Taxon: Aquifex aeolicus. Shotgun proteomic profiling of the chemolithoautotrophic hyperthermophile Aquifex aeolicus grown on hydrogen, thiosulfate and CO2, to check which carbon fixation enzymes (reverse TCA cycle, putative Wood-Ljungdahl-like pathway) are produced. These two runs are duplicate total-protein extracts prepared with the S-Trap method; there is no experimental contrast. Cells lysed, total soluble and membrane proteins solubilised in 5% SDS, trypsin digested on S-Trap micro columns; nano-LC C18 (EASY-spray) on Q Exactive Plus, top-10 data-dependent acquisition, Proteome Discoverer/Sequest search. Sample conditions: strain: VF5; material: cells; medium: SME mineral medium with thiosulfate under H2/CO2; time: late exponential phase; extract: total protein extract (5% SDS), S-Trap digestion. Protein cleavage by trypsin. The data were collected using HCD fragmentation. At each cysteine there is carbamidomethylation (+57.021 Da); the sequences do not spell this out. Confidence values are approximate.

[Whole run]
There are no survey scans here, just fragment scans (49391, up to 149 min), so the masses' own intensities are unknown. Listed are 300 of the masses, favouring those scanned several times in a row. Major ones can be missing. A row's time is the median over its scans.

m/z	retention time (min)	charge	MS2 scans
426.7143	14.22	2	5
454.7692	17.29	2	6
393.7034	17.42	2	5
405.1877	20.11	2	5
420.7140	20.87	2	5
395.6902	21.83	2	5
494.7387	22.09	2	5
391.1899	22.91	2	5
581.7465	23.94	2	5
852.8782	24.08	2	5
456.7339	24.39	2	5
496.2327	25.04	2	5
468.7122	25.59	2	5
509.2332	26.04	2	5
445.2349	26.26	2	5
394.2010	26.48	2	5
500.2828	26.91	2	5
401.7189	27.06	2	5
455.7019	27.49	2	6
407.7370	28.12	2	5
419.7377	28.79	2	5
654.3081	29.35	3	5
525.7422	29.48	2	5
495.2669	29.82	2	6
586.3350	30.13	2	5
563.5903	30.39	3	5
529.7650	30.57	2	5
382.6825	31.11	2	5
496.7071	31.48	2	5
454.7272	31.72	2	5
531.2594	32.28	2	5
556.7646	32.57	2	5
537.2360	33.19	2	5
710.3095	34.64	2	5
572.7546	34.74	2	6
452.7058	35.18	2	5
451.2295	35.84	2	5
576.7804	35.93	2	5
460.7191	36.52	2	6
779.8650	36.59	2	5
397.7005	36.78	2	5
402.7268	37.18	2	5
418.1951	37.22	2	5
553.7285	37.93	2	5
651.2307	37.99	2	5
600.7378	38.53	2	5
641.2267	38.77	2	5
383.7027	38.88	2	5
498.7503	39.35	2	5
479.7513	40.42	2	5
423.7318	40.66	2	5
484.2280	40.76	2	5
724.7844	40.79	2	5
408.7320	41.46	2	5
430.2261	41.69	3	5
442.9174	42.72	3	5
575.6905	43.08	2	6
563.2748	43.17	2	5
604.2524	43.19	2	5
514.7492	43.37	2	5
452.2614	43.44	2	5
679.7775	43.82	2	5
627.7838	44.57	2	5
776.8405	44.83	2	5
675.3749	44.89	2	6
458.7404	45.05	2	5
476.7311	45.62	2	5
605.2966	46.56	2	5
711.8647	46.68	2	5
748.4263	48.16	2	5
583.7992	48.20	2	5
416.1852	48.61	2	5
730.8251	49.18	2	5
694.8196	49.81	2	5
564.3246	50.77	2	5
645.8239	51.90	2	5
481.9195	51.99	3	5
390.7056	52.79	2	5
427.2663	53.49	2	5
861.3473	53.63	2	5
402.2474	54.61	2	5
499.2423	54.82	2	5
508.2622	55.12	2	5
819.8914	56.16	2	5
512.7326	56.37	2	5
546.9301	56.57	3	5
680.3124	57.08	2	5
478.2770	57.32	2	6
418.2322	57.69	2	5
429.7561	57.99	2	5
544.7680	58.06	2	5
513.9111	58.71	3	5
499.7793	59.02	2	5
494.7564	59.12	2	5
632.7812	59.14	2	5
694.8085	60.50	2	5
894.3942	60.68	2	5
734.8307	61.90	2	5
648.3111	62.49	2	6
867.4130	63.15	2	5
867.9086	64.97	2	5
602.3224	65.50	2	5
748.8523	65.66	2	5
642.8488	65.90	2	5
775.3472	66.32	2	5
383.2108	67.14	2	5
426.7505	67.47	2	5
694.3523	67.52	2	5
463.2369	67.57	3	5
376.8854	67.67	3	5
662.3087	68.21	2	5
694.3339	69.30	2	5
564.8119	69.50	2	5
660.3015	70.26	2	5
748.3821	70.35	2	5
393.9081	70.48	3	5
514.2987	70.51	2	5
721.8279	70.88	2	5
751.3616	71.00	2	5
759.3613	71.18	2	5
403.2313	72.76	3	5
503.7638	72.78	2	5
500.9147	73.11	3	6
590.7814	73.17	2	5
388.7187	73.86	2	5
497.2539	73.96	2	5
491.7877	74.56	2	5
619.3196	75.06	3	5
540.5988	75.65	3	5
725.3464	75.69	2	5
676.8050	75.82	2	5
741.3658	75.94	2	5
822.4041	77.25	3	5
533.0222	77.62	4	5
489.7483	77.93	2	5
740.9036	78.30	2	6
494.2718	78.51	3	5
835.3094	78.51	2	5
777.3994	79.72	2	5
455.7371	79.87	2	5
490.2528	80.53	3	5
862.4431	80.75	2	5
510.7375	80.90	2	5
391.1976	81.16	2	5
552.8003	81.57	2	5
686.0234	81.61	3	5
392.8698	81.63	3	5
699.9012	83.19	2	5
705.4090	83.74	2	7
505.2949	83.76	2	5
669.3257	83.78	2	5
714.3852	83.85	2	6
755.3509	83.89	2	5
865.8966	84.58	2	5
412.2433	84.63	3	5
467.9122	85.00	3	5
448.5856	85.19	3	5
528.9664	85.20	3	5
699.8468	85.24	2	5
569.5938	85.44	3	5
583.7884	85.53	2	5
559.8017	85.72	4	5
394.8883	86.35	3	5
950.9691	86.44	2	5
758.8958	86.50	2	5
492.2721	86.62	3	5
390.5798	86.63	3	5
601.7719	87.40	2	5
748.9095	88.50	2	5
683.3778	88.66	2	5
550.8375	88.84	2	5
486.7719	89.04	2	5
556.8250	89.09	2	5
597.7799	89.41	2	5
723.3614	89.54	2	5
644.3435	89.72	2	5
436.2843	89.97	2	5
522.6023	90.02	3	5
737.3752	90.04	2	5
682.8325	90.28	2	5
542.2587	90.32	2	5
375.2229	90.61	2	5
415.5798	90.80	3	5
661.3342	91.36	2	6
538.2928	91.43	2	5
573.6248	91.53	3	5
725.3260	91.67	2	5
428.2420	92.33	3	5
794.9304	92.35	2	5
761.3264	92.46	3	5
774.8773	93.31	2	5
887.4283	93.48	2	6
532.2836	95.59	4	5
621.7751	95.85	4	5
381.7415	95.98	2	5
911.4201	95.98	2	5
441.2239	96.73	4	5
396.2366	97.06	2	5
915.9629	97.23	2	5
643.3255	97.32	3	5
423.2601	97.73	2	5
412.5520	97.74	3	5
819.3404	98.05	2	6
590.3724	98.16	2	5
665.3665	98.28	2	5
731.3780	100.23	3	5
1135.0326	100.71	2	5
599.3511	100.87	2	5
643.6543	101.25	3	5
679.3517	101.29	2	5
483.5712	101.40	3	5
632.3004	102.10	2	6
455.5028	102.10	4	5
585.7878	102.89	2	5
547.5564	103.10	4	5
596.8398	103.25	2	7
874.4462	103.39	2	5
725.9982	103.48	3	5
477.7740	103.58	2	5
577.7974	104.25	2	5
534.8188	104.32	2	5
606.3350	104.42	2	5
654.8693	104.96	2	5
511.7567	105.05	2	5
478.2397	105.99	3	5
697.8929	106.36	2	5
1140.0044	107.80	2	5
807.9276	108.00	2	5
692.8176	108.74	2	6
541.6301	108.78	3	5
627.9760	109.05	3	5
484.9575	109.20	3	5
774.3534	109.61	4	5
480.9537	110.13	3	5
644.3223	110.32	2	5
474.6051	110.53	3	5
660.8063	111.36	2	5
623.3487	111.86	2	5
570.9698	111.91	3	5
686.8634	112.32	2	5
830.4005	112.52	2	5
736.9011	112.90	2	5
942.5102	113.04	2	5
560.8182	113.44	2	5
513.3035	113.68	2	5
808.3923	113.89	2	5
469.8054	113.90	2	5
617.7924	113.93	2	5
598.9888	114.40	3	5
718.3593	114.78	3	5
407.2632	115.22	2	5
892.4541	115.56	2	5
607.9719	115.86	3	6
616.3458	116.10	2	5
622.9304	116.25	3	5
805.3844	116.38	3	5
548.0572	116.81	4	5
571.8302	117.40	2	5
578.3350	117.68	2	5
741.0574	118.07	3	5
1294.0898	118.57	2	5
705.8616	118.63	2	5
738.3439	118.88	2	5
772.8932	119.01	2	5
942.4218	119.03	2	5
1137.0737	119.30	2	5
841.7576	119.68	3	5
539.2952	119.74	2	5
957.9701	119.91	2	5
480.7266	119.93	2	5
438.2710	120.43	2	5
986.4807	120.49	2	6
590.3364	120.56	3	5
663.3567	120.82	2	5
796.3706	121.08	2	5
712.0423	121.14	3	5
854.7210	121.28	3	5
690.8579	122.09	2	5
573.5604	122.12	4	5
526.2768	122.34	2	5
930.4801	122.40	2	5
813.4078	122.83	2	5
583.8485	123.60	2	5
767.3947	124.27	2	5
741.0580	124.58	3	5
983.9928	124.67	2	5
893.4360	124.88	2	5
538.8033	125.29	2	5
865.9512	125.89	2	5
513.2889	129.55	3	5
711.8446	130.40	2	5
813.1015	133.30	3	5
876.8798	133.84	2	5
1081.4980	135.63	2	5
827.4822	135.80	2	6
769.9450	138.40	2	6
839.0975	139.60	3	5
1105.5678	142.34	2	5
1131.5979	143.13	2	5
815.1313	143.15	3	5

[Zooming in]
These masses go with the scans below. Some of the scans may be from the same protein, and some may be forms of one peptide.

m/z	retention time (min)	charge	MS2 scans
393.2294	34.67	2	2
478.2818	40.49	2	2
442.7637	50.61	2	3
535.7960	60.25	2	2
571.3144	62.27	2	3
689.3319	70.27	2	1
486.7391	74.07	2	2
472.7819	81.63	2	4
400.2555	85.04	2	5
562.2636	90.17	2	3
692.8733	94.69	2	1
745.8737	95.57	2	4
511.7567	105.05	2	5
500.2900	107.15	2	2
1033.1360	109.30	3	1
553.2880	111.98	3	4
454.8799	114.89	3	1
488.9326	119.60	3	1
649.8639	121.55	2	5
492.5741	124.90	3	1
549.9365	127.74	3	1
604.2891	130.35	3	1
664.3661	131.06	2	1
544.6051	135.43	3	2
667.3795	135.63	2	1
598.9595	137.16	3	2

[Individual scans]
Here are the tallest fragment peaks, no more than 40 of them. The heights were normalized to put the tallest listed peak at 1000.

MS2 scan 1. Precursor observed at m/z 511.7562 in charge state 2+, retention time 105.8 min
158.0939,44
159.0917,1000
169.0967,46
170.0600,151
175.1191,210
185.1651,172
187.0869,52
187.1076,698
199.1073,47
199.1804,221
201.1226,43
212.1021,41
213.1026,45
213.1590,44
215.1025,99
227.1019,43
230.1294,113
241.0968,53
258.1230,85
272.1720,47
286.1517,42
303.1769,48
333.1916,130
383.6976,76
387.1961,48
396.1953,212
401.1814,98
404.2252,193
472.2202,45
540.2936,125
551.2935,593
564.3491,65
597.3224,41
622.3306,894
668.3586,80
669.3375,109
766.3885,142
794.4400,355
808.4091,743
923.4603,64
Call: DVWAFTQR
Est. probability: 99%
Protein: Hydrogenase large subunit (mbhL1, O66895)
Marked peaks: {"W immonium": 159.0917, "y5": 622.3306, "y6": 808.4091, "a2": 187.1076, "y4": 551.2935, "y6-NH3++": 396.1953, "y1": 175.1191, "y3": 404.2252, "internal WA-CO": 230.1294, "b2": 215.1025, "b3": 401.1814, "internal WA": 258.1230, "y3-NH3": 387.1961, "y2": 303.1769, "b4": 472.2202, "y1-NH3": 158.0939, "y2-NH3": 286.1517}

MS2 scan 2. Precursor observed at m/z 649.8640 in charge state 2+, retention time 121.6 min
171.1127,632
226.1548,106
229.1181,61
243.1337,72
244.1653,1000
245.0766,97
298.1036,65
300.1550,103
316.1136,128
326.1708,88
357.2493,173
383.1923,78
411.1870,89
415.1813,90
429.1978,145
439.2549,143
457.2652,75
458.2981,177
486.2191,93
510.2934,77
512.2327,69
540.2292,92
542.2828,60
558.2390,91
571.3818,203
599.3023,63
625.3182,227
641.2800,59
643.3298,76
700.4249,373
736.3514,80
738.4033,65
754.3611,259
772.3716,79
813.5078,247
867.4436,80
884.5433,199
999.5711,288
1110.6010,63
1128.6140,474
Call: AVEDALEITIPK
Est. probability: 99%
Protein: Hydrogenase large subunit (mbhL1, O66895)
Marked peaks: {"y2": 244.1653, "b2": 171.1127, "y10": 1128.6140, "y6": 700.4249, "y9": 999.5711, "y7": 813.5078, "y5": 571.3818, "y8": 884.5433, "y4": 458.2981, "y3": 357.2493, "internal EDAL": 429.1978, "internal EDA": 316.1136, "y2-H2O": 226.1548, "b3": 300.1550, "internal ED": 245.0766, "b5": 486.2191, "b4": 415.1813, "internal LEIT": 457.2652, "internal LE": 243.1337, "internal EDA-H2O": 298.1036, "b6": 599.3023, "y10-H2O": 1110.6010, "internal VE": 229.1181}

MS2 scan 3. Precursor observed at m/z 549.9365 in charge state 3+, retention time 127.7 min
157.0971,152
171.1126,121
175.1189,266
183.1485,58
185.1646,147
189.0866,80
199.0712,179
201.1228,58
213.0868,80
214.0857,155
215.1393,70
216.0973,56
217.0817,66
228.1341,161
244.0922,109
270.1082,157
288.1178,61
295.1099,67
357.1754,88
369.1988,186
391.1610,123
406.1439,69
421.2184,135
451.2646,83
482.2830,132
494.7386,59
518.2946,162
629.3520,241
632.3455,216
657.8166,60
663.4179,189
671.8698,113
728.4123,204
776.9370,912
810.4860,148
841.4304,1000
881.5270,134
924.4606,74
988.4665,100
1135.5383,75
Call: GVLNEFM[Oxidation]PDFLGHR
Est. probability: 99%
Protein: Hydrogenase large subunit (mbhL1, O66895)
Marked peaks: {"y7": 841.4304, "y1": 175.1189, "y5": 629.3520, "y3": 369.1988, "b2": 157.0971, "y7++": 421.2184, "y4": 482.2830, "internal NEF": 391.1610, "y8": 988.4665, "internal LNE": 357.1754, "y9": 1135.5383, "y8++": 494.7386}

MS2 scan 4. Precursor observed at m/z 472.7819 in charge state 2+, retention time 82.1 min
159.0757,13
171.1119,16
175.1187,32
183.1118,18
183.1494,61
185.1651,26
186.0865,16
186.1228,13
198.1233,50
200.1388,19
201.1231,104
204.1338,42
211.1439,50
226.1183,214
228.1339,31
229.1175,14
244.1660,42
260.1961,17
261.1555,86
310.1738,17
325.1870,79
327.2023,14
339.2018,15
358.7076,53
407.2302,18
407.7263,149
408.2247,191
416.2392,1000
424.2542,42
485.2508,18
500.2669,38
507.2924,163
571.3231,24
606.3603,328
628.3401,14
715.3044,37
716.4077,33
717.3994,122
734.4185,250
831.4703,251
Call: IPQVVFGGK
Est. probability: 99%
Protein: Hydrogenase large subunit (mbhL1, O66895)
Marked peaks: {"y8++": 416.2392, "y6": 606.3603, "y8": 831.4703, "y7": 734.4185, "internal PQ": 226.1183, "y4": 408.2247, "y5": 507.2924, "y8-NH3++": 407.7263, "y3": 261.1555, "internal PQV": 325.1870, "a2": 183.1494, "b2": 211.1439, "internal PQ-CO": 198.1233, "y2": 204.1338, "internal PQVV": 424.2542, "internal QV": 228.1339, "internal PQVVF": 571.3231, "internal QV-CO": 200.1388, "b3": 339.2018, "internal PQVVFG": 628.3401, "internal QVV": 327.2023, "y2-H2O": 186.1228}

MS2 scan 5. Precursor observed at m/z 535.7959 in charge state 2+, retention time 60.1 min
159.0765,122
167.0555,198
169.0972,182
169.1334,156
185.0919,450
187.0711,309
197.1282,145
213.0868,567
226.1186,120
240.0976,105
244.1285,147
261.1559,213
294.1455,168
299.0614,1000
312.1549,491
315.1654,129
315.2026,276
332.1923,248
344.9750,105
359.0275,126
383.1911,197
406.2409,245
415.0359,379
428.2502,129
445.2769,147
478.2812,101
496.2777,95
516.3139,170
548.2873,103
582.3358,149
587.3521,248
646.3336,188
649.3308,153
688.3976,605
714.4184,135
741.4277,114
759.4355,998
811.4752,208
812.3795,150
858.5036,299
Call: DPVATAALANK
Est. probability: 99%
Protein: Hydrogenase large subunit (mbhL1, O66895)
Marked peaks: {"y8": 759.4355, "y7": 688.3976, "b2": 213.0868, "b3": 312.1549, "a2": 185.0919, "y9": 858.5036, "y3": 332.1923, "y6": 587.3521, "y2": 261.1559, "b4": 383.1911, "y5": 516.3139, "b3-H2O": 294.1455, "internal PV-CO": 169.1334, "y4": 445.2769, "y2-NH3": 244.1285, "internal PV": 197.1282, "y3-NH3": 315.1654, "y4-NH3": 428.2502, "y8-H2O": 741.4277, "y10++": 478.2812}

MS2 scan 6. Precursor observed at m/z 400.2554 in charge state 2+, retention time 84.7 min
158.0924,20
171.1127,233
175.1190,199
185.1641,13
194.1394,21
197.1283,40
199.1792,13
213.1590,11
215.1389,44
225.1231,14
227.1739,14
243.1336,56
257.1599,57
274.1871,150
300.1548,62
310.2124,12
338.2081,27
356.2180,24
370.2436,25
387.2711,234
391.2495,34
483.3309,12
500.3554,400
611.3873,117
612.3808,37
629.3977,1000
Call: GIELIVR
Est. probability: 99%
Protein: Hydrogenase large subunit (mbhL1, O66895)
Marked peaks: {"y5": 629.3977, "y4": 500.3554, "y3": 387.2711, "b2": 171.1127, "y1": 175.1190, "y2": 274.1871, "y5-H2O": 611.3873, "b3": 300.1548, "y2-NH3": 257.1599, "internal IE": 243.1336, "internal IE-CO": 215.1389, "parent-H2O++": 391.2495, "internal IEL-H2O": 338.2081, "y3-NH3": 370.2436, "internal IEL": 356.2180, "y1-NH3": 158.0924, "internal IE-H2O": 225.1231, "internal LI": 227.1739, "internal LI-CO": 199.1792, "internal IV-CO": 185.1641, "y4-NH3": 483.3309, "internal IV": 213.1590}

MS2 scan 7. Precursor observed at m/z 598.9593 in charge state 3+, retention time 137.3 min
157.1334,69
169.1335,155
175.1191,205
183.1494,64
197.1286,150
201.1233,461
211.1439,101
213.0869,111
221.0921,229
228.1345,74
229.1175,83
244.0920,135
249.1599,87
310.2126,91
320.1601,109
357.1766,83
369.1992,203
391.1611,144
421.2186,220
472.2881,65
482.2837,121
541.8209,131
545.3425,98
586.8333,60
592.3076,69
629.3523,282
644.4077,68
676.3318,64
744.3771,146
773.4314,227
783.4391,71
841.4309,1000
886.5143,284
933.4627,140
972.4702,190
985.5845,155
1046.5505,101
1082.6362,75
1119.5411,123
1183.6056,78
Compared with scan 3, this peptide measures about 147.07 Da heavier. Shared peaks include that scan's y1, y3, y4, y5, y7 and y7++.
Call: YGVLNEFMPDFLGHR
Est. probability: 99%
Protein: Hydrogenase large subunit (mbhL1, O66895)
Marked peaks: {"y7": 841.4309, "y5": 629.3523, "b2": 221.0921, "y7++": 421.2186, "y1": 175.1191, "y3": 369.1992, "y8": 972.4702, "y6": 744.3771, "internal NEF": 391.1611, "internal NE": 244.0920, "y9": 1119.5411, "y4": 482.2837, "internal PD": 213.0869, "b3": 320.1601, "internal LNE": 357.1766, "internal LN": 228.1345, "b6": 676.3318}

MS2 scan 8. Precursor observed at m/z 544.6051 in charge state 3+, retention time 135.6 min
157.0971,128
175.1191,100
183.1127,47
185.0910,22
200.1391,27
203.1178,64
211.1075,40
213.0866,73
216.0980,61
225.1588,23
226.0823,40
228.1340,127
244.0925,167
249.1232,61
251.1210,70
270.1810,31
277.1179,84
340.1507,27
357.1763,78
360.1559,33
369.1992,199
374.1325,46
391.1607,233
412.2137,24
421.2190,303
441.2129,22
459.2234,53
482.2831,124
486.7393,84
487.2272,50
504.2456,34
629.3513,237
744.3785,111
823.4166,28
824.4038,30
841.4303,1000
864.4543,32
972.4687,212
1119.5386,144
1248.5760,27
Relative to scan 3, the neutral mass is about 15.99 Da lighter. The peaks in common include scan 3's b2, y1, y3, y4, y5, y7 and y7++. Moved by the same mass, divided by the ion's charge: scan 3's y8 to 972.4687, y8++ to 486.7393, y9 to 1119.5386.
Call: GVLNEFMPDFLGHR
Est. probability: 99%
Protein: Hydrogenase large subunit (mbhL1, O66895)
Marked peaks: {"y7": 841.4303, "y7++": 421.2190, "y5": 629.3513, "internal NEF": 391.1607, "y8": 972.4687, "y3": 369.1992, "internal NE": 244.0925, "y9": 1119.5386, "b2": 157.0971, "internal LN": 228.1340, "y4": 482.2831, "y6": 744.3785, "y1": 175.1191, "y8++": 486.7393, "internal EF": 277.1179, "internal LNE": 357.1763, "internal PD": 213.0866, "internal NE-CO": 216.0980, "internal EF-CO": 249.1232, "internal NE-H2O": 226.0823, "internal LNEF": 504.2456, "internal PDF": 360.1559, "b3": 270.1810, "y7-NH3": 824.4038, "y7-H2O": 823.4166, "y10": 1248.5760, "internal LN-CO": 200.1391, "y7-H2O++": 412.2137, "internal PD-CO": 185.0910}

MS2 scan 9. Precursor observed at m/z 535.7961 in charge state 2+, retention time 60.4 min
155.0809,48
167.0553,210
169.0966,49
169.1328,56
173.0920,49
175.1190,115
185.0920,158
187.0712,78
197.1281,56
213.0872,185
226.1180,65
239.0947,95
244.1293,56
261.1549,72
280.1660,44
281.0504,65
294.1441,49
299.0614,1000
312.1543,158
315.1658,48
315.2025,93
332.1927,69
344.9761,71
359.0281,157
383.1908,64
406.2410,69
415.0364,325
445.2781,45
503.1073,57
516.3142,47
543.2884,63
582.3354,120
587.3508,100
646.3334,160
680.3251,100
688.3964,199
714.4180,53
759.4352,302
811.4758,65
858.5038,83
Same precursor as scan 5 and at about the same time. Recurring here: scan 5's y2, y3, y4, y5, y6, y7, y8 and y9.
Call: DPVATAALANK
Est. probability: 99%
Protein: Hydrogenase large subunit (mbhL1, O66895)
Marked peaks: {"y8": 759.4352, "y7": 688.3964, "b2": 213.0872, "b3": 312.1543, "a2": 185.0920, "y6": 587.3508, "y9": 858.5038, "y2": 261.1549, "y3": 332.1927, "b4": 383.1908, "y2-NH3": 244.1293, "b3-H2O": 294.1441, "y3-NH3": 315.1658, "y5": 516.3142, "y4": 445.2781}

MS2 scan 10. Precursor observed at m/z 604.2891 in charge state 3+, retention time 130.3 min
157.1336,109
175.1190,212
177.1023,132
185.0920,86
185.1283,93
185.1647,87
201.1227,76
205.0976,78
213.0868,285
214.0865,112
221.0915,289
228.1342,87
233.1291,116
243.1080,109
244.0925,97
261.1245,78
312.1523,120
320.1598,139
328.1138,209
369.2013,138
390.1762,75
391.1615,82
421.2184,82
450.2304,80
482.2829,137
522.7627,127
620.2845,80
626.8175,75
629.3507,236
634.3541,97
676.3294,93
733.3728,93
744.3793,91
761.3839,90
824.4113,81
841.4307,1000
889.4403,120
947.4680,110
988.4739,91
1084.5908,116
Compared with scan 7, the neutral mass is about 15.99 Da heavier. Shared peaks include that scan's b6, y1, y3, y4, y5, y6, y7 and y7++. Moved by the same mass: that scan's y8 to 988.4739.
Call: YGVLNEFM[Oxidation]PDFLGHR
Est. probability: 99%
Protein: Hydrogenase large subunit (mbhL1, O66895)
Marked peaks: {"y7": 841.4307, "b2": 221.0915, "internal PD": 213.0868, "y5": 629.3507, "y1": 175.1190, "b3": 320.1598, "y3": 369.2013, "y4": 482.2829, "y4-NH3++": 233.1291, "internal NE": 244.0925, "b6": 676.3294, "y6": 744.3793, "y8": 988.4739, "internal LN": 228.1342, "internal PD-CO": 185.0920, "y7++": 421.2184, "internal NEF": 391.1615}

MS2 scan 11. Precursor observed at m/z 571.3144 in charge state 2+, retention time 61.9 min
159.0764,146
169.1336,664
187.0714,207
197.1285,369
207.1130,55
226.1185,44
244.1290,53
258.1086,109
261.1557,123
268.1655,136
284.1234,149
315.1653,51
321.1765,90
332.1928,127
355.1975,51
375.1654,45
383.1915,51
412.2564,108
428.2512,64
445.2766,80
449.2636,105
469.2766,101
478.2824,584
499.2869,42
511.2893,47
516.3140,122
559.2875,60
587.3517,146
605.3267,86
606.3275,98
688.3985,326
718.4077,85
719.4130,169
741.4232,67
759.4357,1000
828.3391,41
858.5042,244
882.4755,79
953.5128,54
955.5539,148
Compared with scan 9, the neutral mass is about 71.04 Da heavier. Recurring here: scan 9's y2, y3, y4, y5, y6, y7, y8 and y9. Shifted by that mass: that scan's b2 to 284.1234 (b3 here), b3 to 383.1915 (b4 here).
Call: ADPVATAALANK
Est. probability: 99%
Protein: Hydrogenase large subunit (mbhL1, O66895)
Marked peaks: {"y8": 759.4357, "internal PV-CO": 169.1336, "y10++": 478.2824, "internal PV": 197.1285, "y7": 688.3985, "y9": 858.5042, "b2": 187.0714, "b3": 284.1234, "y10": 955.5539, "y6": 587.3517, "a2": 159.0764, "internal PVA": 268.1655, "y3": 332.1928, "y2": 261.1557, "y5": 516.3140, "y10-H2O++": 469.2766, "y4": 445.2766, "y8-H2O": 741.4232, "y4-NH3": 428.2512, "y2-NH3": 244.1290, "a4": 355.1975, "y3-NH3": 315.1653, "b4": 383.1915, "internal PVATAA": 511.2893, "y5-NH3": 499.2869}
Likely interfering peptide: ADAYLNAVSSK [z=2] - b3 258.1086, y3 321.1765, y6 605.3267, y7 718.4077

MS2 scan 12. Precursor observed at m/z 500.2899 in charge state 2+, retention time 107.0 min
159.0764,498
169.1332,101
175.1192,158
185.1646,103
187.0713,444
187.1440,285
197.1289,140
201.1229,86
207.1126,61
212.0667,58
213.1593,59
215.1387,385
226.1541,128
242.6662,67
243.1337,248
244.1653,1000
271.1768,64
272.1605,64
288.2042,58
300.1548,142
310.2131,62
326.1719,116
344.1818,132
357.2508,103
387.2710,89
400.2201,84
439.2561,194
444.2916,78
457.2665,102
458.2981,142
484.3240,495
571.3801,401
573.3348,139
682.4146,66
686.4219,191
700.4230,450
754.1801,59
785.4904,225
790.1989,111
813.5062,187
Compared with scan 2, this peptide measures about 299.15 Da lighter. Recurring here: that scan's y2, y3, y4, y5, y6 and y7. Shifted by that mass: scan 2's b5 to 187.0713 (b2 here), b6 to 300.1548 (b3 here).
Call: DALEITIPK
Est. probability: 99%
Protein: Hydrogenase large subunit (mbhL1, O66895)
Marked peaks: {"y2": 244.1653, "a2": 159.0764, "y6": 700.4230, "b2": 187.0713, "y5": 571.3801, "internal IT": 215.1387, "internal IT-CO": 187.1440, "internal LE": 243.1337, "y7": 813.5062, "b3": 300.1548, "y4": 458.2981, "internal IT-H2O": 197.1289, "internal EIT": 344.1818, "y2-H2O": 226.1541, "internal EIT-H2O": 326.1719, "y3": 357.2508, "internal LEIT": 457.2665, "y6-H2O": 682.4146, "a3": 272.1605}

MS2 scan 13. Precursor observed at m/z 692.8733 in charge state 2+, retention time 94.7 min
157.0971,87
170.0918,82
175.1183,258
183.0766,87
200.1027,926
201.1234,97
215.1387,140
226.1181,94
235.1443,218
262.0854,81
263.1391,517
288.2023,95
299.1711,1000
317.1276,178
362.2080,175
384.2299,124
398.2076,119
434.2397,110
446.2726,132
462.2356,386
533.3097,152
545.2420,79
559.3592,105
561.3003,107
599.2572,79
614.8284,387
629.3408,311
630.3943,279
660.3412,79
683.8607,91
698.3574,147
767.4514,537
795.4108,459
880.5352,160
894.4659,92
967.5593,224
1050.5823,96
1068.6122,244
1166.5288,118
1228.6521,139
Call: GVCTSIHALASLR
Est. probability: 99%
Protein: Hydrogenase large subunit (mbhL1, O66895)
Marked peaks: {"y7": 767.4514, "y11++": 614.8284, "y6": 630.3943, "y1": 175.1183, "y10": 1068.6122, "y9": 967.5593, "b3": 317.1276, "y8": 880.5352, "y11": 1228.6521, "y4": 446.2726, "y7++": 384.2299, "y5": 559.3592, "y2": 288.2023, "parent-H2O++": 683.8607, "b2": 157.0971}

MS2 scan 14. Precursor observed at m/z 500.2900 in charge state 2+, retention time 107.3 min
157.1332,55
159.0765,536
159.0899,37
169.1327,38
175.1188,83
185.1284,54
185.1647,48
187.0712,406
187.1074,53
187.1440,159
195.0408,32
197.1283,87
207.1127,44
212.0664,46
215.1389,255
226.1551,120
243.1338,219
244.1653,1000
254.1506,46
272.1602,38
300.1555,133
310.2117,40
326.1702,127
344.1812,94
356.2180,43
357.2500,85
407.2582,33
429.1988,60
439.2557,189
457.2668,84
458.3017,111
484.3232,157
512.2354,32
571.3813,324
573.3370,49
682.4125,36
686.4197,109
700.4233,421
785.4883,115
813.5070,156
Same precursor as scan 12 and at about the same time. Recurring here: scan 12's b2, b3, y2, y3, y4, y5, y6 and y7.
Call: DALEITIPK
Est. probability: 99%
Protein: Hydrogenase large subunit (mbhL1, O66895)
Marked peaks: {"y2": 244.1653, "a2": 159.0765, "y6": 700.4233, "b2": 187.0712, "y5": 571.3813, "internal IT": 215.1389, "internal LE": 243.1338, "internal IT-CO": 187.1440, "y7": 813.5070, "b3": 300.1555, "internal EIT-H2O": 326.1702, "y2-H2O": 226.1551, "y4": 458.3017, "internal EIT": 344.1812, "internal IT-H2O": 197.1283, "y3": 357.2500, "internal LEIT": 457.2668, "b4": 429.1988, "internal AL-CO": 157.1332, "internal AL": 185.1284, "internal LEI": 356.2180, "a3": 272.1602, "y6-H2O": 682.4125, "y7++": 407.2582}

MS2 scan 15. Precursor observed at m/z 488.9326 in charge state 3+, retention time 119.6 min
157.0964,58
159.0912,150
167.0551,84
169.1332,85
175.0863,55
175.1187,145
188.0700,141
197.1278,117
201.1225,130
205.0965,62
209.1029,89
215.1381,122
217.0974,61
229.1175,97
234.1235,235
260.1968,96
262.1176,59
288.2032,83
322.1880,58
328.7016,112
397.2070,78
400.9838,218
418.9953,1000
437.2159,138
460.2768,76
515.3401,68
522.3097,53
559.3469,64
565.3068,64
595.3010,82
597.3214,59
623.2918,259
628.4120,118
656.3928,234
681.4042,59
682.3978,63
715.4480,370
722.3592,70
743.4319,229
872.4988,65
Call: HALDWVSPVEALK
Est. probability: 99%
Protein: Hydrogenase large subunit (mbhL1, O66895)
Marked peaks: {"b5": 623.2918, "y6": 656.3928, "y7": 743.4319, "W immonium": 159.0912, "b4": 437.2159, "y6++": 328.7016, "y2": 260.1968, "b2": 209.1029, "a5": 595.3010, "internal PVEA": 397.2070, "y4": 460.2768, "b6": 722.3592, "y5": 559.3469, "b3": 322.1880}

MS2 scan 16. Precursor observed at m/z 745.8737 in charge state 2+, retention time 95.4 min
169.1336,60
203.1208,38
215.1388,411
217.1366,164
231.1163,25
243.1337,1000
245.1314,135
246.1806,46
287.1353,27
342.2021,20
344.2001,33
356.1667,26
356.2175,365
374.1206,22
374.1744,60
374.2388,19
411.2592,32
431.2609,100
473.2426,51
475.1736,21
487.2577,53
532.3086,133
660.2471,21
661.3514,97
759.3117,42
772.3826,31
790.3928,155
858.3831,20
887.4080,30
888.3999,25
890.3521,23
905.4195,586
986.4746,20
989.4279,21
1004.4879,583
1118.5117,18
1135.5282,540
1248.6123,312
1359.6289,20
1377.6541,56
Call: IEIMVDEETGQVK
Est. probability: 99%
Protein: Hydrogenase large subunit (mbhL1, O66895)
Marked peaks: {"b2": 243.1337, "y8": 905.4195, "y9": 1004.4879, "y10": 1135.5282, "a2": 215.1388, "b3": 356.2175, "y11": 1248.6123, "internal IM-CO": 217.1366, "y7": 790.3928, "internal IM": 245.1314, "y5": 532.3086, "y4": 431.2609, "y6": 661.3514, "internal EIM": 374.1744, "y12": 1377.6541, "b4": 487.2577, "internal EIMV": 473.2426, "y2": 246.1806, "internal MV-CO": 203.1208, "internal IMV": 344.2001, "y7-H2O": 772.3826, "y8-H2O": 887.4080, "internal TGQ": 287.1353, "y8-NH3": 888.3999, "internal MV": 231.1163, "internal DEE": 374.1206, "y9-H2O": 986.4746, "y3": 374.2388, "y10-NH3": 1118.5117}

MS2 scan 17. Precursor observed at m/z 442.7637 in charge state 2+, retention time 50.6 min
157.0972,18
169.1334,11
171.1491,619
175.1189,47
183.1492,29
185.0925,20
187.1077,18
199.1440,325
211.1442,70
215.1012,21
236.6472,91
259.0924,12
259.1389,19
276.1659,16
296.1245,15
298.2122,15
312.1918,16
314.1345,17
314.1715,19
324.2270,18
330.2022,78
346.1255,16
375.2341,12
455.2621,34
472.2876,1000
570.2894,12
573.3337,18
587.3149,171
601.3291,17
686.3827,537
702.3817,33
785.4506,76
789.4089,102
Call: VVVDPVTR
Est. probability: 99%
Protein: Hydrogenase large subunit (mbhL1, O66895)
Marked peaks: {"y4": 472.2876, "a2": 171.1491, "y6": 686.3827, "b2": 199.1440, "y5": 587.3149, "y4++": 236.6472, "y7": 785.4506, "y1": 175.1189, "y4-NH3": 455.2621, "internal VD": 215.1012, "internal VVD": 314.1715, "y2-NH3": 259.1389, "internal VD-CO": 187.1077, "y2": 276.1659, "b3": 298.2122, "y3": 375.2341, "y5-NH3": 570.2894}

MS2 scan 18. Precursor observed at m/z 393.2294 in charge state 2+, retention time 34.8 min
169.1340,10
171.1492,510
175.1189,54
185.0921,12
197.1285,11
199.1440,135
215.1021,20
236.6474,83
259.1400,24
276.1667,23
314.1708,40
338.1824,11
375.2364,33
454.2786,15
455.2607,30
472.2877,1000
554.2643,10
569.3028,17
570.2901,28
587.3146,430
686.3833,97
Compared with scan 17, this peptide measures about 99.07 Da lighter. Shared peaks include scan 17's b2, y1, y2, y3, y4, y4++, y5 and y6.
Call: VVDPVTR
Est. probability: 99%
Protein: Hydrogenase large subunit (mbhL1, O66895)
Marked peaks: {"y4": 472.2877, "a2": 171.1492, "y5": 587.3146, "b2": 199.1440, "y6": 686.3833, "y4++": 236.6474, "y1": 175.1189, "b3": 314.1708, "y3": 375.2364, "y4-NH3": 455.2607, "y5-NH3": 570.2901, "y2-NH3": 259.1400, "y2": 276.1667, "internal VD": 215.1021, "y5-H2O": 569.3028, "y4-H2O": 454.2786, "internal PV": 197.1285, "internal PV-CO": 169.1340}

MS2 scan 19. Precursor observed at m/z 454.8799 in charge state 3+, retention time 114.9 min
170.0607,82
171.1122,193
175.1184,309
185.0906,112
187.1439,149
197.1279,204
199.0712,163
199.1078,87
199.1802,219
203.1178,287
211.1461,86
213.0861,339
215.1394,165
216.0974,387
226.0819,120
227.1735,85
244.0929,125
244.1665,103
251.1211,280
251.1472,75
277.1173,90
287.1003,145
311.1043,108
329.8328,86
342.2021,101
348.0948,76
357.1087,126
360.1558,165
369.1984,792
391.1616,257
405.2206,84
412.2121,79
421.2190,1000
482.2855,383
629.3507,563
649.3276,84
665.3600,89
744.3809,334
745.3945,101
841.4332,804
Compared with scan 8, this peptide measures about 269.18 Da lighter. Shared peaks include scan 8's y1, y3, y4, y5, y6, y7 and y7++.
Call: NEFMPDFLGHR
Est. probability: 99%
Protein: Hydrogenase large subunit (mbhL1, O66895)
Marked peaks: {"y7++": 421.2190, "y7": 841.4332, "y3": 369.1984, "y5": 629.3507, "a2": 216.0974, "y4": 482.2855, "internal PD": 213.0861, "y6": 744.3809, "y1": 175.1184, "b3": 391.1616, "internal LG": 171.1122, "internal PDF": 360.1558, "b2": 244.0929, "b2-H2O": 226.0819, "internal PD-CO": 185.0906, "internal EF": 277.1173, "y7-H2O++": 412.2121}

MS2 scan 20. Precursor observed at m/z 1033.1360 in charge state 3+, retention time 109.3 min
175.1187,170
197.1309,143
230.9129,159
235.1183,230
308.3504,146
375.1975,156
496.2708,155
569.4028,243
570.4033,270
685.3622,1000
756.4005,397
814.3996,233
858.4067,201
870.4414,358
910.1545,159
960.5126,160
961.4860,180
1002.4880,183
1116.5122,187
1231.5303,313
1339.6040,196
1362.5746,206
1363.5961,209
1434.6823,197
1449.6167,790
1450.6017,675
Call: NPHPHYIVGGVNCSISMDDMNAPVNAER at M+3
Est. probability: 55%
Could also be: N[Deamidated]PHPHYIVGGVNCSISMDDMNAPVNAER at M+2 [15%]; NPHPHYIVGGVN[Deamidated]CSISMDDMNAPVNAER at M+2 [15%]
Protein: Hydrogenase large subunit (mbhL1, O66895)
Marked peaks (best match): {"y6": 685.3622, "y13": 1449.6167, "y7": 756.4005, "y8": 870.4414, "y11": 1231.5303, "b15-H2O++": 814.3996, "internal PH": 235.1183, "y12": 1362.5746, "b16-NH3++": 858.4067, "y10": 1116.5122, "y1": 175.1187, "y3": 375.1975}

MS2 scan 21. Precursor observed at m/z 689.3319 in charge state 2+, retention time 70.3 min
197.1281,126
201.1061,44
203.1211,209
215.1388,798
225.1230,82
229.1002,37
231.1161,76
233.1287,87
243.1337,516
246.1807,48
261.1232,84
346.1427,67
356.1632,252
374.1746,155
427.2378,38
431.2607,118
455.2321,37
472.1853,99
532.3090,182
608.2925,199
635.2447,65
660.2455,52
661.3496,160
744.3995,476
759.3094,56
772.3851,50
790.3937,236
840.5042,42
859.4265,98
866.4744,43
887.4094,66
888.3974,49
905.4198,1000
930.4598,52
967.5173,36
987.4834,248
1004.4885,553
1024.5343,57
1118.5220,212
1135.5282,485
Against scan 16, this peptide measures about 113.08 Da lighter. Recurring here: that scan's y2, y4, y5, y6, y7, y8, y9 and y10. Shifted by that mass: that scan's b3 to 243.1337 (b2 here), b4 to 374.1746 (b3 here).
Call: EIMVDEETGQVK
Est. probability: 99%
Protein: Hydrogenase large subunit (mbhL1, O66895)
Marked peaks: {"y8": 905.4198, "a2": 215.1388, "y9": 1004.4885, "b2": 243.1337, "y10": 1135.5282, "b3-H2O": 356.1632, "y7": 790.3937, "internal MV-CO": 203.1211, "y5": 532.3090, "y6": 661.3496, "b3": 374.1746, "y4": 431.2607, "b2-H2O": 225.1230, "internal MV": 231.1161, "internal MVD": 346.1427, "y8-H2O": 887.4094, "y7-H2O": 772.3851, "y8-NH3": 888.3974, "y2": 246.1807, "b4-H2O": 455.2321}

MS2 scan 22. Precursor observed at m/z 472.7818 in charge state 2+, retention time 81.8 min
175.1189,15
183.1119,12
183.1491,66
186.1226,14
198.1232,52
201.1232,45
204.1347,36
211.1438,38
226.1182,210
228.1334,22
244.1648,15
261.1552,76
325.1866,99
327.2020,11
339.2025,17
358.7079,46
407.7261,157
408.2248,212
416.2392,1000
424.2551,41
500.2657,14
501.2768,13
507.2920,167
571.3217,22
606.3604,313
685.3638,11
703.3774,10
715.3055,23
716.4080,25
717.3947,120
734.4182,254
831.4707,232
The same precursor as scan 4 and at about the same time. Shared peaks include that scan's y2, y3, y4, y5, y6, y7, y8 and y8++.
Call: IPQVVFGGK
Est. probability: 99%
Protein: Hydrogenase large subunit (mbhL1, O66895)
Marked peaks: {"y8++": 416.2392, "y6": 606.3604, "y7": 734.4182, "y8": 831.4707, "y4": 408.2248, "internal PQ": 226.1182, "y5": 507.2920, "y8-NH3++": 407.7261, "y7-NH3": 717.3947, "internal PQV": 325.1866, "y3": 261.1552, "a2": 183.1491, "internal PQ-CO": 198.1232, "internal PQVV": 424.2551, "b2": 211.1438, "y2": 204.1347, "internal PQVVF": 571.3217, "internal QV": 228.1334, "b3": 339.2025, "y2-H2O": 186.1226, "internal QVV": 327.2020}

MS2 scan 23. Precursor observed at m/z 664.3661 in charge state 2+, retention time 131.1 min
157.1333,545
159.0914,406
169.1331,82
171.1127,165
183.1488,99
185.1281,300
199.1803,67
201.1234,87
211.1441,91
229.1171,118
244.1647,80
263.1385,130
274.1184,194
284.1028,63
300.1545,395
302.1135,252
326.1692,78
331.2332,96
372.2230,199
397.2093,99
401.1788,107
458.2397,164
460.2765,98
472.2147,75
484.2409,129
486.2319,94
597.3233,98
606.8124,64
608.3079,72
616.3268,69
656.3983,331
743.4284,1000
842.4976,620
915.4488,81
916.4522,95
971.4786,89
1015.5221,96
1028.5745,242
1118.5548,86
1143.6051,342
Against scan 15, this peptide measures about 137.06 Da lighter. Shared peaks include that scan's y4, y6 and y7. Shifted by that mass: scan 15's b3 to 185.1281 (b2 here), b4 to 300.1545 (b3 here), b5 to 486.2319 (b4 here).
Call: ALDWVSPVEALK
Est. probability: 99%
Protein: Hydrogenase large subunit (mbhL1, O66895)
Marked peaks: {"y7": 743.4284, "y8": 842.4976, "a2": 157.1333, "W immonium": 159.0914, "b3": 300.1545, "y10": 1143.6051, "y6": 656.3983, "b2": 185.1281, "internal DW": 302.1135, "y9": 1028.5745, "internal DW-CO": 274.1184, "a4": 458.2397, "internal LD": 229.1171, "internal DWV": 401.1788, "internal PVEA": 397.2093, "y4": 460.2765, "y3": 331.2332, "b4": 486.2319, "internal LD-CO": 201.1234, "internal PVE": 326.1692}

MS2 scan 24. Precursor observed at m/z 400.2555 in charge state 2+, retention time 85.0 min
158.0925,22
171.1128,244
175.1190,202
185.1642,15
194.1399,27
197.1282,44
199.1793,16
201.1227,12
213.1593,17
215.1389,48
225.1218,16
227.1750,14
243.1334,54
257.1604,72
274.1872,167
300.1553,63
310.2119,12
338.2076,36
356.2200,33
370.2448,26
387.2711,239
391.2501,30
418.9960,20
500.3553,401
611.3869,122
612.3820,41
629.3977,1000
Same precursor as scan 6 and at about the same time. The peaks in common include that scan's b2, b3, y1, y2, y3, y4 and y5.
Call: GIELIVR
Est. probability: 99%
Protein: Hydrogenase large subunit (mbhL1, O66895)
Marked peaks: {"y5": 629.3977, "y4": 500.3553, "b2": 171.1128, "y3": 387.2711, "y1": 175.1190, "y2": 274.1872, "y5-H2O": 611.3869, "y2-NH3": 257.1604, "b3": 300.1553, "internal IE": 243.1334, "internal IE-CO": 215.1389, "internal IEL-H2O": 338.2076, "internal IEL": 356.2200, "parent-H2O++": 391.2501, "y3-NH3": 370.2448, "y1-NH3": 158.0925, "internal IV": 213.1593, "internal LI-CO": 199.1793, "internal IE-H2O": 225.1218, "internal IV-CO": 185.1642, "internal LI": 227.1750}

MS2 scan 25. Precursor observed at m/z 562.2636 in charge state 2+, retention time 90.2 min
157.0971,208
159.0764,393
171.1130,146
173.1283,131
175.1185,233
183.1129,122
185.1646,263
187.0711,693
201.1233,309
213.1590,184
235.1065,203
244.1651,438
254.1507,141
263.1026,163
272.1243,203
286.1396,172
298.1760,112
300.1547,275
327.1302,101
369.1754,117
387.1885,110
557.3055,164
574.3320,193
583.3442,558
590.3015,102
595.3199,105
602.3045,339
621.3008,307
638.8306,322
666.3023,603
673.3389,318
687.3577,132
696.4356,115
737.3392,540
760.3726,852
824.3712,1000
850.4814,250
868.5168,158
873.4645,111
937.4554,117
Call: DALSAGTM[Oxidation]WR
Est. probability: 99%
Protein: Hydrogenase large subunit (mbhL1, O66895)
Marked peaks: {"y7": 824.3712, "y7-CH4SO": 760.3726, "b2": 187.0711, "y5": 666.3023, "y6": 737.3392, "a2": 159.0764, "y5-CH4SO": 602.3045, "y6-CH4SO": 673.3389, "b3": 300.1547, "y1": 175.1185, "y8": 937.4554, "y6++": 369.1754, "b4": 387.1885}

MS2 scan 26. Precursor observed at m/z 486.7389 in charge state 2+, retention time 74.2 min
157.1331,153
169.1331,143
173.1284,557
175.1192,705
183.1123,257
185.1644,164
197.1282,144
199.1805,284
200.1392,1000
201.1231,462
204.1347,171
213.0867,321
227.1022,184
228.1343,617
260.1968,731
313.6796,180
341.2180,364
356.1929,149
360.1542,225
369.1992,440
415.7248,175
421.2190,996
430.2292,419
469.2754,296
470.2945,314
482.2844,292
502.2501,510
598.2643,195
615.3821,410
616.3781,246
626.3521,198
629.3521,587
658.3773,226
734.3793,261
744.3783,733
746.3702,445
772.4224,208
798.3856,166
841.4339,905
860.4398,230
Against scan 19, the neutral mass is about 390.15 Da lighter. The peaks in common include that scan's y1, y3, y4, y5, y6, y7 and y7++.
Call: MPDFLGHR
Est. probability: 99%
Protein: Hydrogenase large subunit (mbhL1, O66895)
Marked peaks: {"y7++": 421.2190, "y7": 841.4339, "y6": 744.3783, "y1": 175.1192, "y5": 629.3521, "y3": 369.1992, "y4": 482.2844, "internal PDF": 360.1542}

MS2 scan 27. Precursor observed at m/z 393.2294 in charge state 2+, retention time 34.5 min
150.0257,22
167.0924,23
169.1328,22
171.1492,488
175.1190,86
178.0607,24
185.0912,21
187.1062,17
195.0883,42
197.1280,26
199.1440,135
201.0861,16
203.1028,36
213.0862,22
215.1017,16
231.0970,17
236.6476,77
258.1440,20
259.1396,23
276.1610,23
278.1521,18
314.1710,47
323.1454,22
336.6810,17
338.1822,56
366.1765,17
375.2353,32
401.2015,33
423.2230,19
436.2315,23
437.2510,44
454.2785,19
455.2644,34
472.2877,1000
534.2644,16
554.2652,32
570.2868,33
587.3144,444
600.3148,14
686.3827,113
Same precursor as scan 18 and at about the same time. Recurring here: that scan's b2, b3, y1, y3, y4, y4++, y5 and y6.
Call: VVDPVTR
Est. probability: 99%
Protein: Hydrogenase large subunit (mbhL1, O66895)
Marked peaks: {"y4": 472.2877, "a2": 171.1492, "y5": 587.3144, "b2": 199.1440, "y6": 686.3827, "y1": 175.1190, "y4++": 236.6476, "b3": 314.1710, "y4-NH3": 455.2644, "y5-NH3": 570.2868, "y3": 375.2353, "internal PV": 197.1280, "y2-NH3": 259.1396, "internal PV-CO": 169.1328, "internal DP": 213.0862, "internal DP-CO": 185.0912, "y4-H2O": 454.2785, "internal VD-CO": 187.1062, "internal VD": 215.1017}

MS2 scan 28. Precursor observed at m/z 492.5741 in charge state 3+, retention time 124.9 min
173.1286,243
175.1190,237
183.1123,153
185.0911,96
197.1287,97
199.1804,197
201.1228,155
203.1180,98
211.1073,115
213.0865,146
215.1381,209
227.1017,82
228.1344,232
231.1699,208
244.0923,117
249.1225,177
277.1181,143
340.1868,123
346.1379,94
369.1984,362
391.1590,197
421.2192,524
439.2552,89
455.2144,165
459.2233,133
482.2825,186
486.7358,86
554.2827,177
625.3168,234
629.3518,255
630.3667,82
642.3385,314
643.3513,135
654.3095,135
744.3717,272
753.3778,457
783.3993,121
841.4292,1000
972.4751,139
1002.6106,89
Against scan 19, the neutral mass is about 113.08 Da heavier. Shared peaks include scan 19's y1, y3, y4, y5, y6, y7 and y7++.
Call: LNEFMPDFLGHR
Est. probability: 99%
Protein: Hydrogenase large subunit (mbhL1, O66895)
Marked peaks: {"y7": 841.4292, "y7++": 421.2192, "y3": 369.1984, "y6": 744.3717, "y5": 629.3518, "y1": 175.1190, "b2": 228.1344, "internal NEF": 391.1590, "y4": 482.2825, "internal EF-CO": 249.1225, "internal PD": 213.0865, "internal EF": 277.1181, "y8": 972.4751, "internal NE": 244.0923, "b2-NH3": 211.1073, "internal PD-CO": 185.0911, "y8++": 486.7358}

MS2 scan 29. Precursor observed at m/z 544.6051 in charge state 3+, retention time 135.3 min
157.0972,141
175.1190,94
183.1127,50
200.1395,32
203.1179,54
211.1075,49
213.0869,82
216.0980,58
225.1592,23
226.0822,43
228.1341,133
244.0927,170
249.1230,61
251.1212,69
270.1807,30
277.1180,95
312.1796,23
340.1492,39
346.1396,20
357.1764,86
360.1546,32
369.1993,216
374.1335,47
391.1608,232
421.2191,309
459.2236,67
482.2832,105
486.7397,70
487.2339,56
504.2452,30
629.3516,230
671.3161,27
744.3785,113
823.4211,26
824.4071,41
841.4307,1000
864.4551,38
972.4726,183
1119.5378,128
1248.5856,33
Same precursor as scan 8 and at about the same time. Shared peaks include that scan's y5, y6, y7, y7++, y8, y8++, y9 and y10.
Call: GVLNEFMPDFLGHR
Est. probability: 99%
Protein: Hydrogenase large subunit (mbhL1, O66895)
Marked peaks: {"y7": 841.4307, "y7++": 421.2191, "internal NEF": 391.1608, "y5": 629.3516, "y3": 369.1993, "y8": 972.4726, "internal NE": 244.0927, "b2": 157.0972, "internal LN": 228.1341, "y9": 1119.5378, "y6": 744.3785, "y4": 482.2832, "internal EF": 277.1180, "y1": 175.1190, "internal LNE": 357.1764, "internal PD": 213.0869, "y8++": 486.7397, "internal EF-CO": 249.1230, "internal NE-CO": 216.0980, "internal NE-H2O": 226.0822, "y7-NH3": 824.4071, "y10": 1248.5856, "internal PDF": 360.1546, "internal LN-CO": 200.1395, "b3": 270.1807, "internal LNEF": 504.2452, "y7-H2O": 823.4211, "y2": 312.1796}

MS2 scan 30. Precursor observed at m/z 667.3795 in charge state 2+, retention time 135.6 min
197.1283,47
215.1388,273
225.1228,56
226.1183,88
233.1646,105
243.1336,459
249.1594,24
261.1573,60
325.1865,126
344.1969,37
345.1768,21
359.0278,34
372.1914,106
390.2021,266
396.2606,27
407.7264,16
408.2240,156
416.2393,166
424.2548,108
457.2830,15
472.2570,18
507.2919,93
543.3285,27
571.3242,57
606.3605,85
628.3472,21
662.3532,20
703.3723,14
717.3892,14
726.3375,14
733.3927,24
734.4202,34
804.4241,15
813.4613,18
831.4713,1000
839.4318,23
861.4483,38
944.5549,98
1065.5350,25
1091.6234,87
Relative to scan 4, the neutral mass is about 389.20 Da heavier. Shared peaks include scan 4's y3, y4, y5, y6, y7, y8 and y8++.
Call: ELFIPQVVFGGK
Est. probability: 99%
Protein: Hydrogenase large subunit (mbhL1, O66895)
Marked peaks: {"y8": 831.4713, "b2": 243.1336, "a2": 215.1388, "b3": 390.2021, "y8++": 416.2393, "y4": 408.2240, "internal PQV": 325.1865, "internal PQVV": 424.2548, "b3-H2O": 372.1914, "y9": 944.5549, "y5": 507.2919, "internal PQ": 226.1183, "y10": 1091.6234, "y6": 606.3605, "y3": 261.1573, "internal PQVVF": 571.3242, "b2-H2O": 225.1228, "y7": 734.4202, "internal PQVVFG": 628.3472, "y8-NH3++": 407.7264, "y7-NH3": 717.3892}
Likely interfering peptide: AGTENVPGIVGFGAAAELAMK [z=3] - y6 662.3532, b8 726.3375, y7 733.3927, y8 804.4241, y9 861.4483, y11 1065.5350

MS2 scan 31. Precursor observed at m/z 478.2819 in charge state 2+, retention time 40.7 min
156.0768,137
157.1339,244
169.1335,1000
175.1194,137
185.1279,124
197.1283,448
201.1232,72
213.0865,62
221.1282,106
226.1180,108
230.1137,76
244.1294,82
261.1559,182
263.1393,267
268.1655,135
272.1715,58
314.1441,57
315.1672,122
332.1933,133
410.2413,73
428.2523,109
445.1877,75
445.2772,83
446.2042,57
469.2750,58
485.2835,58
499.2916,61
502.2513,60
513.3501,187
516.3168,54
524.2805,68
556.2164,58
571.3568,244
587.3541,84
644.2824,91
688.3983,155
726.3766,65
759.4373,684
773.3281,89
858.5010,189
Compared with scan 5, the neutral mass is about 115.03 Da lighter. Recurring here: scan 5's y2, y3, y4, y5, y6, y7, y8 and y9. Shifted by that mass: scan 5's b3 to 197.1283 (b2 here), b4 to 268.1655 (b3 here).
Call: PVATAALANK
Est. probability: 99%
Protein: Hydrogenase large subunit (mbhL1, O66895)
Marked peaks: {"a2": 169.1335, "y8": 759.4373, "b2": 197.1283, "internal AL-CO": 157.1339, "y9": 858.5010, "y2": 261.1559, "y7": 688.3983, "b3": 268.1655, "y3": 332.1933, "internal AL": 185.1279, "y3-NH3": 315.1672, "y4-NH3": 428.2523, "y6": 587.3541, "y4": 445.2772, "y2-NH3": 244.1294, "y5-NH3": 499.2916, "parent-H2O++": 469.2750, "y5": 516.3168}

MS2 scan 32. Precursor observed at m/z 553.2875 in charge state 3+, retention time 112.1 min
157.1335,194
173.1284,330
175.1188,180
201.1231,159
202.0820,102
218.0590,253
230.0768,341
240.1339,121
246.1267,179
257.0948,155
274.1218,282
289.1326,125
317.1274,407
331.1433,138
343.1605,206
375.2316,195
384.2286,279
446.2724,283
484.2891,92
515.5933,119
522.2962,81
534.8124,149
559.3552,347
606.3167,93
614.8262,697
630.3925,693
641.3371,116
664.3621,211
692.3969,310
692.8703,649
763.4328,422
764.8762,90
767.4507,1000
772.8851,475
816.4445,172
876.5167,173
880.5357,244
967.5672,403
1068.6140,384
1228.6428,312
Relative to scan 13, the neutral mass is about 273.11 Da heavier. The peaks in common include scan 13's y6, y7, y7++, y8, y9, y10, y11 and y11++.
Call: ICGVCTSIHALASLR
Est. probability: 99%
Protein: Hydrogenase large subunit (mbhL1, O66895)
Marked peaks: {"y7": 767.4507, "y11++": 614.8262, "y6": 630.3925, "y13++": 692.8703, "y14++": 772.8851, "internal CGV": 317.1274, "y9": 967.5672, "y10": 1068.6140, "y5": 559.3552, "internal SI-CO": 173.1284, "y11": 1228.6428, "y4": 446.2724, "b2": 274.1218, "y7++": 384.2286, "internal CG": 218.0590, "y8": 880.5357, "y12++": 664.3621, "y3": 375.2316, "y1": 175.1188, "a2": 246.1267, "internal SI": 201.1231, "y10++": 534.8124, "b3": 331.1433, "y14+++": 515.5933, "y11-NH3++": 606.3167, "y9++": 484.2891}

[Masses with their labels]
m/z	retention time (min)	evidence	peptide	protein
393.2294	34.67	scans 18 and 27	VVDPVTR	mbhL1
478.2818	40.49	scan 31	PVATAALANK	mbhL1
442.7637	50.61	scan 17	VVVDPVTR	mbhL1
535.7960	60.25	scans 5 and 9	DPVATAALANK	mbhL1
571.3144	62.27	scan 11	ADPVATAALANK	mbhL1
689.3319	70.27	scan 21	EIMVDEETGQVK	mbhL1
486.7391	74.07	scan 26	MPDFLGHR	mbhL1
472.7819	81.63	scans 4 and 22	IPQVVFGGK	mbhL1
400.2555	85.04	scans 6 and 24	GIELIVR	mbhL1
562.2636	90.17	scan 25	DALSAGTM[Oxidation]WR	mbhL1
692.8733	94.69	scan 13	GVCTSIHALASLR	mbhL1
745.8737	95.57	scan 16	IEIMVDEETGQVK	mbhL1
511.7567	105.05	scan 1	DVWAFTQR	mbhL1
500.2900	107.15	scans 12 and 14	DALEITIPK	mbhL1
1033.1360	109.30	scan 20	NPHPHYIVGGVNCSISMDDMNAPVNAER at M+3 (uncertain)	mbhL1
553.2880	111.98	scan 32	ICGVCTSIHALASLR	mbhL1
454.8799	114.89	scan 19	NEFMPDFLGHR	mbhL1
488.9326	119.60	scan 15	HALDWVSPVEALK	mbhL1
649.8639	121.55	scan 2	AVEDALEITIPK	mbhL1
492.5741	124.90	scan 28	LNEFMPDFLGHR	mbhL1
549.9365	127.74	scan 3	GVLNEFM[Oxidation]PDFLGHR	mbhL1
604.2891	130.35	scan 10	YGVLNEFM[Oxidation]PDFLGHR	mbhL1
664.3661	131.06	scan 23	ALDWVSPVEALK	mbhL1
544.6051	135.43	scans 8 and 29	GVLNEFMPDFLGHR	mbhL1
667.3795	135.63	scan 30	ELFIPQVVFGGK	mbhL1
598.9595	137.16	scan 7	YGVLNEFMPDFLGHR	mbhL1

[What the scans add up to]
- Scans 1, 2, 3, 4, 5, 6, 7, 8, 9, 10, 11, 12, 13, 14, 15, 16, 17, 18, 19, 20, 21, 22, 23, 24, 25, 26, 27, 28, 29, 30, 31 and 32: 24 peptides of Hydrogenase large subunit (mbhL1, O66895). These scans cover residues 4-11, 18-47, 53-87, 113-137, 142-156 and 223-262 of its 633 residues.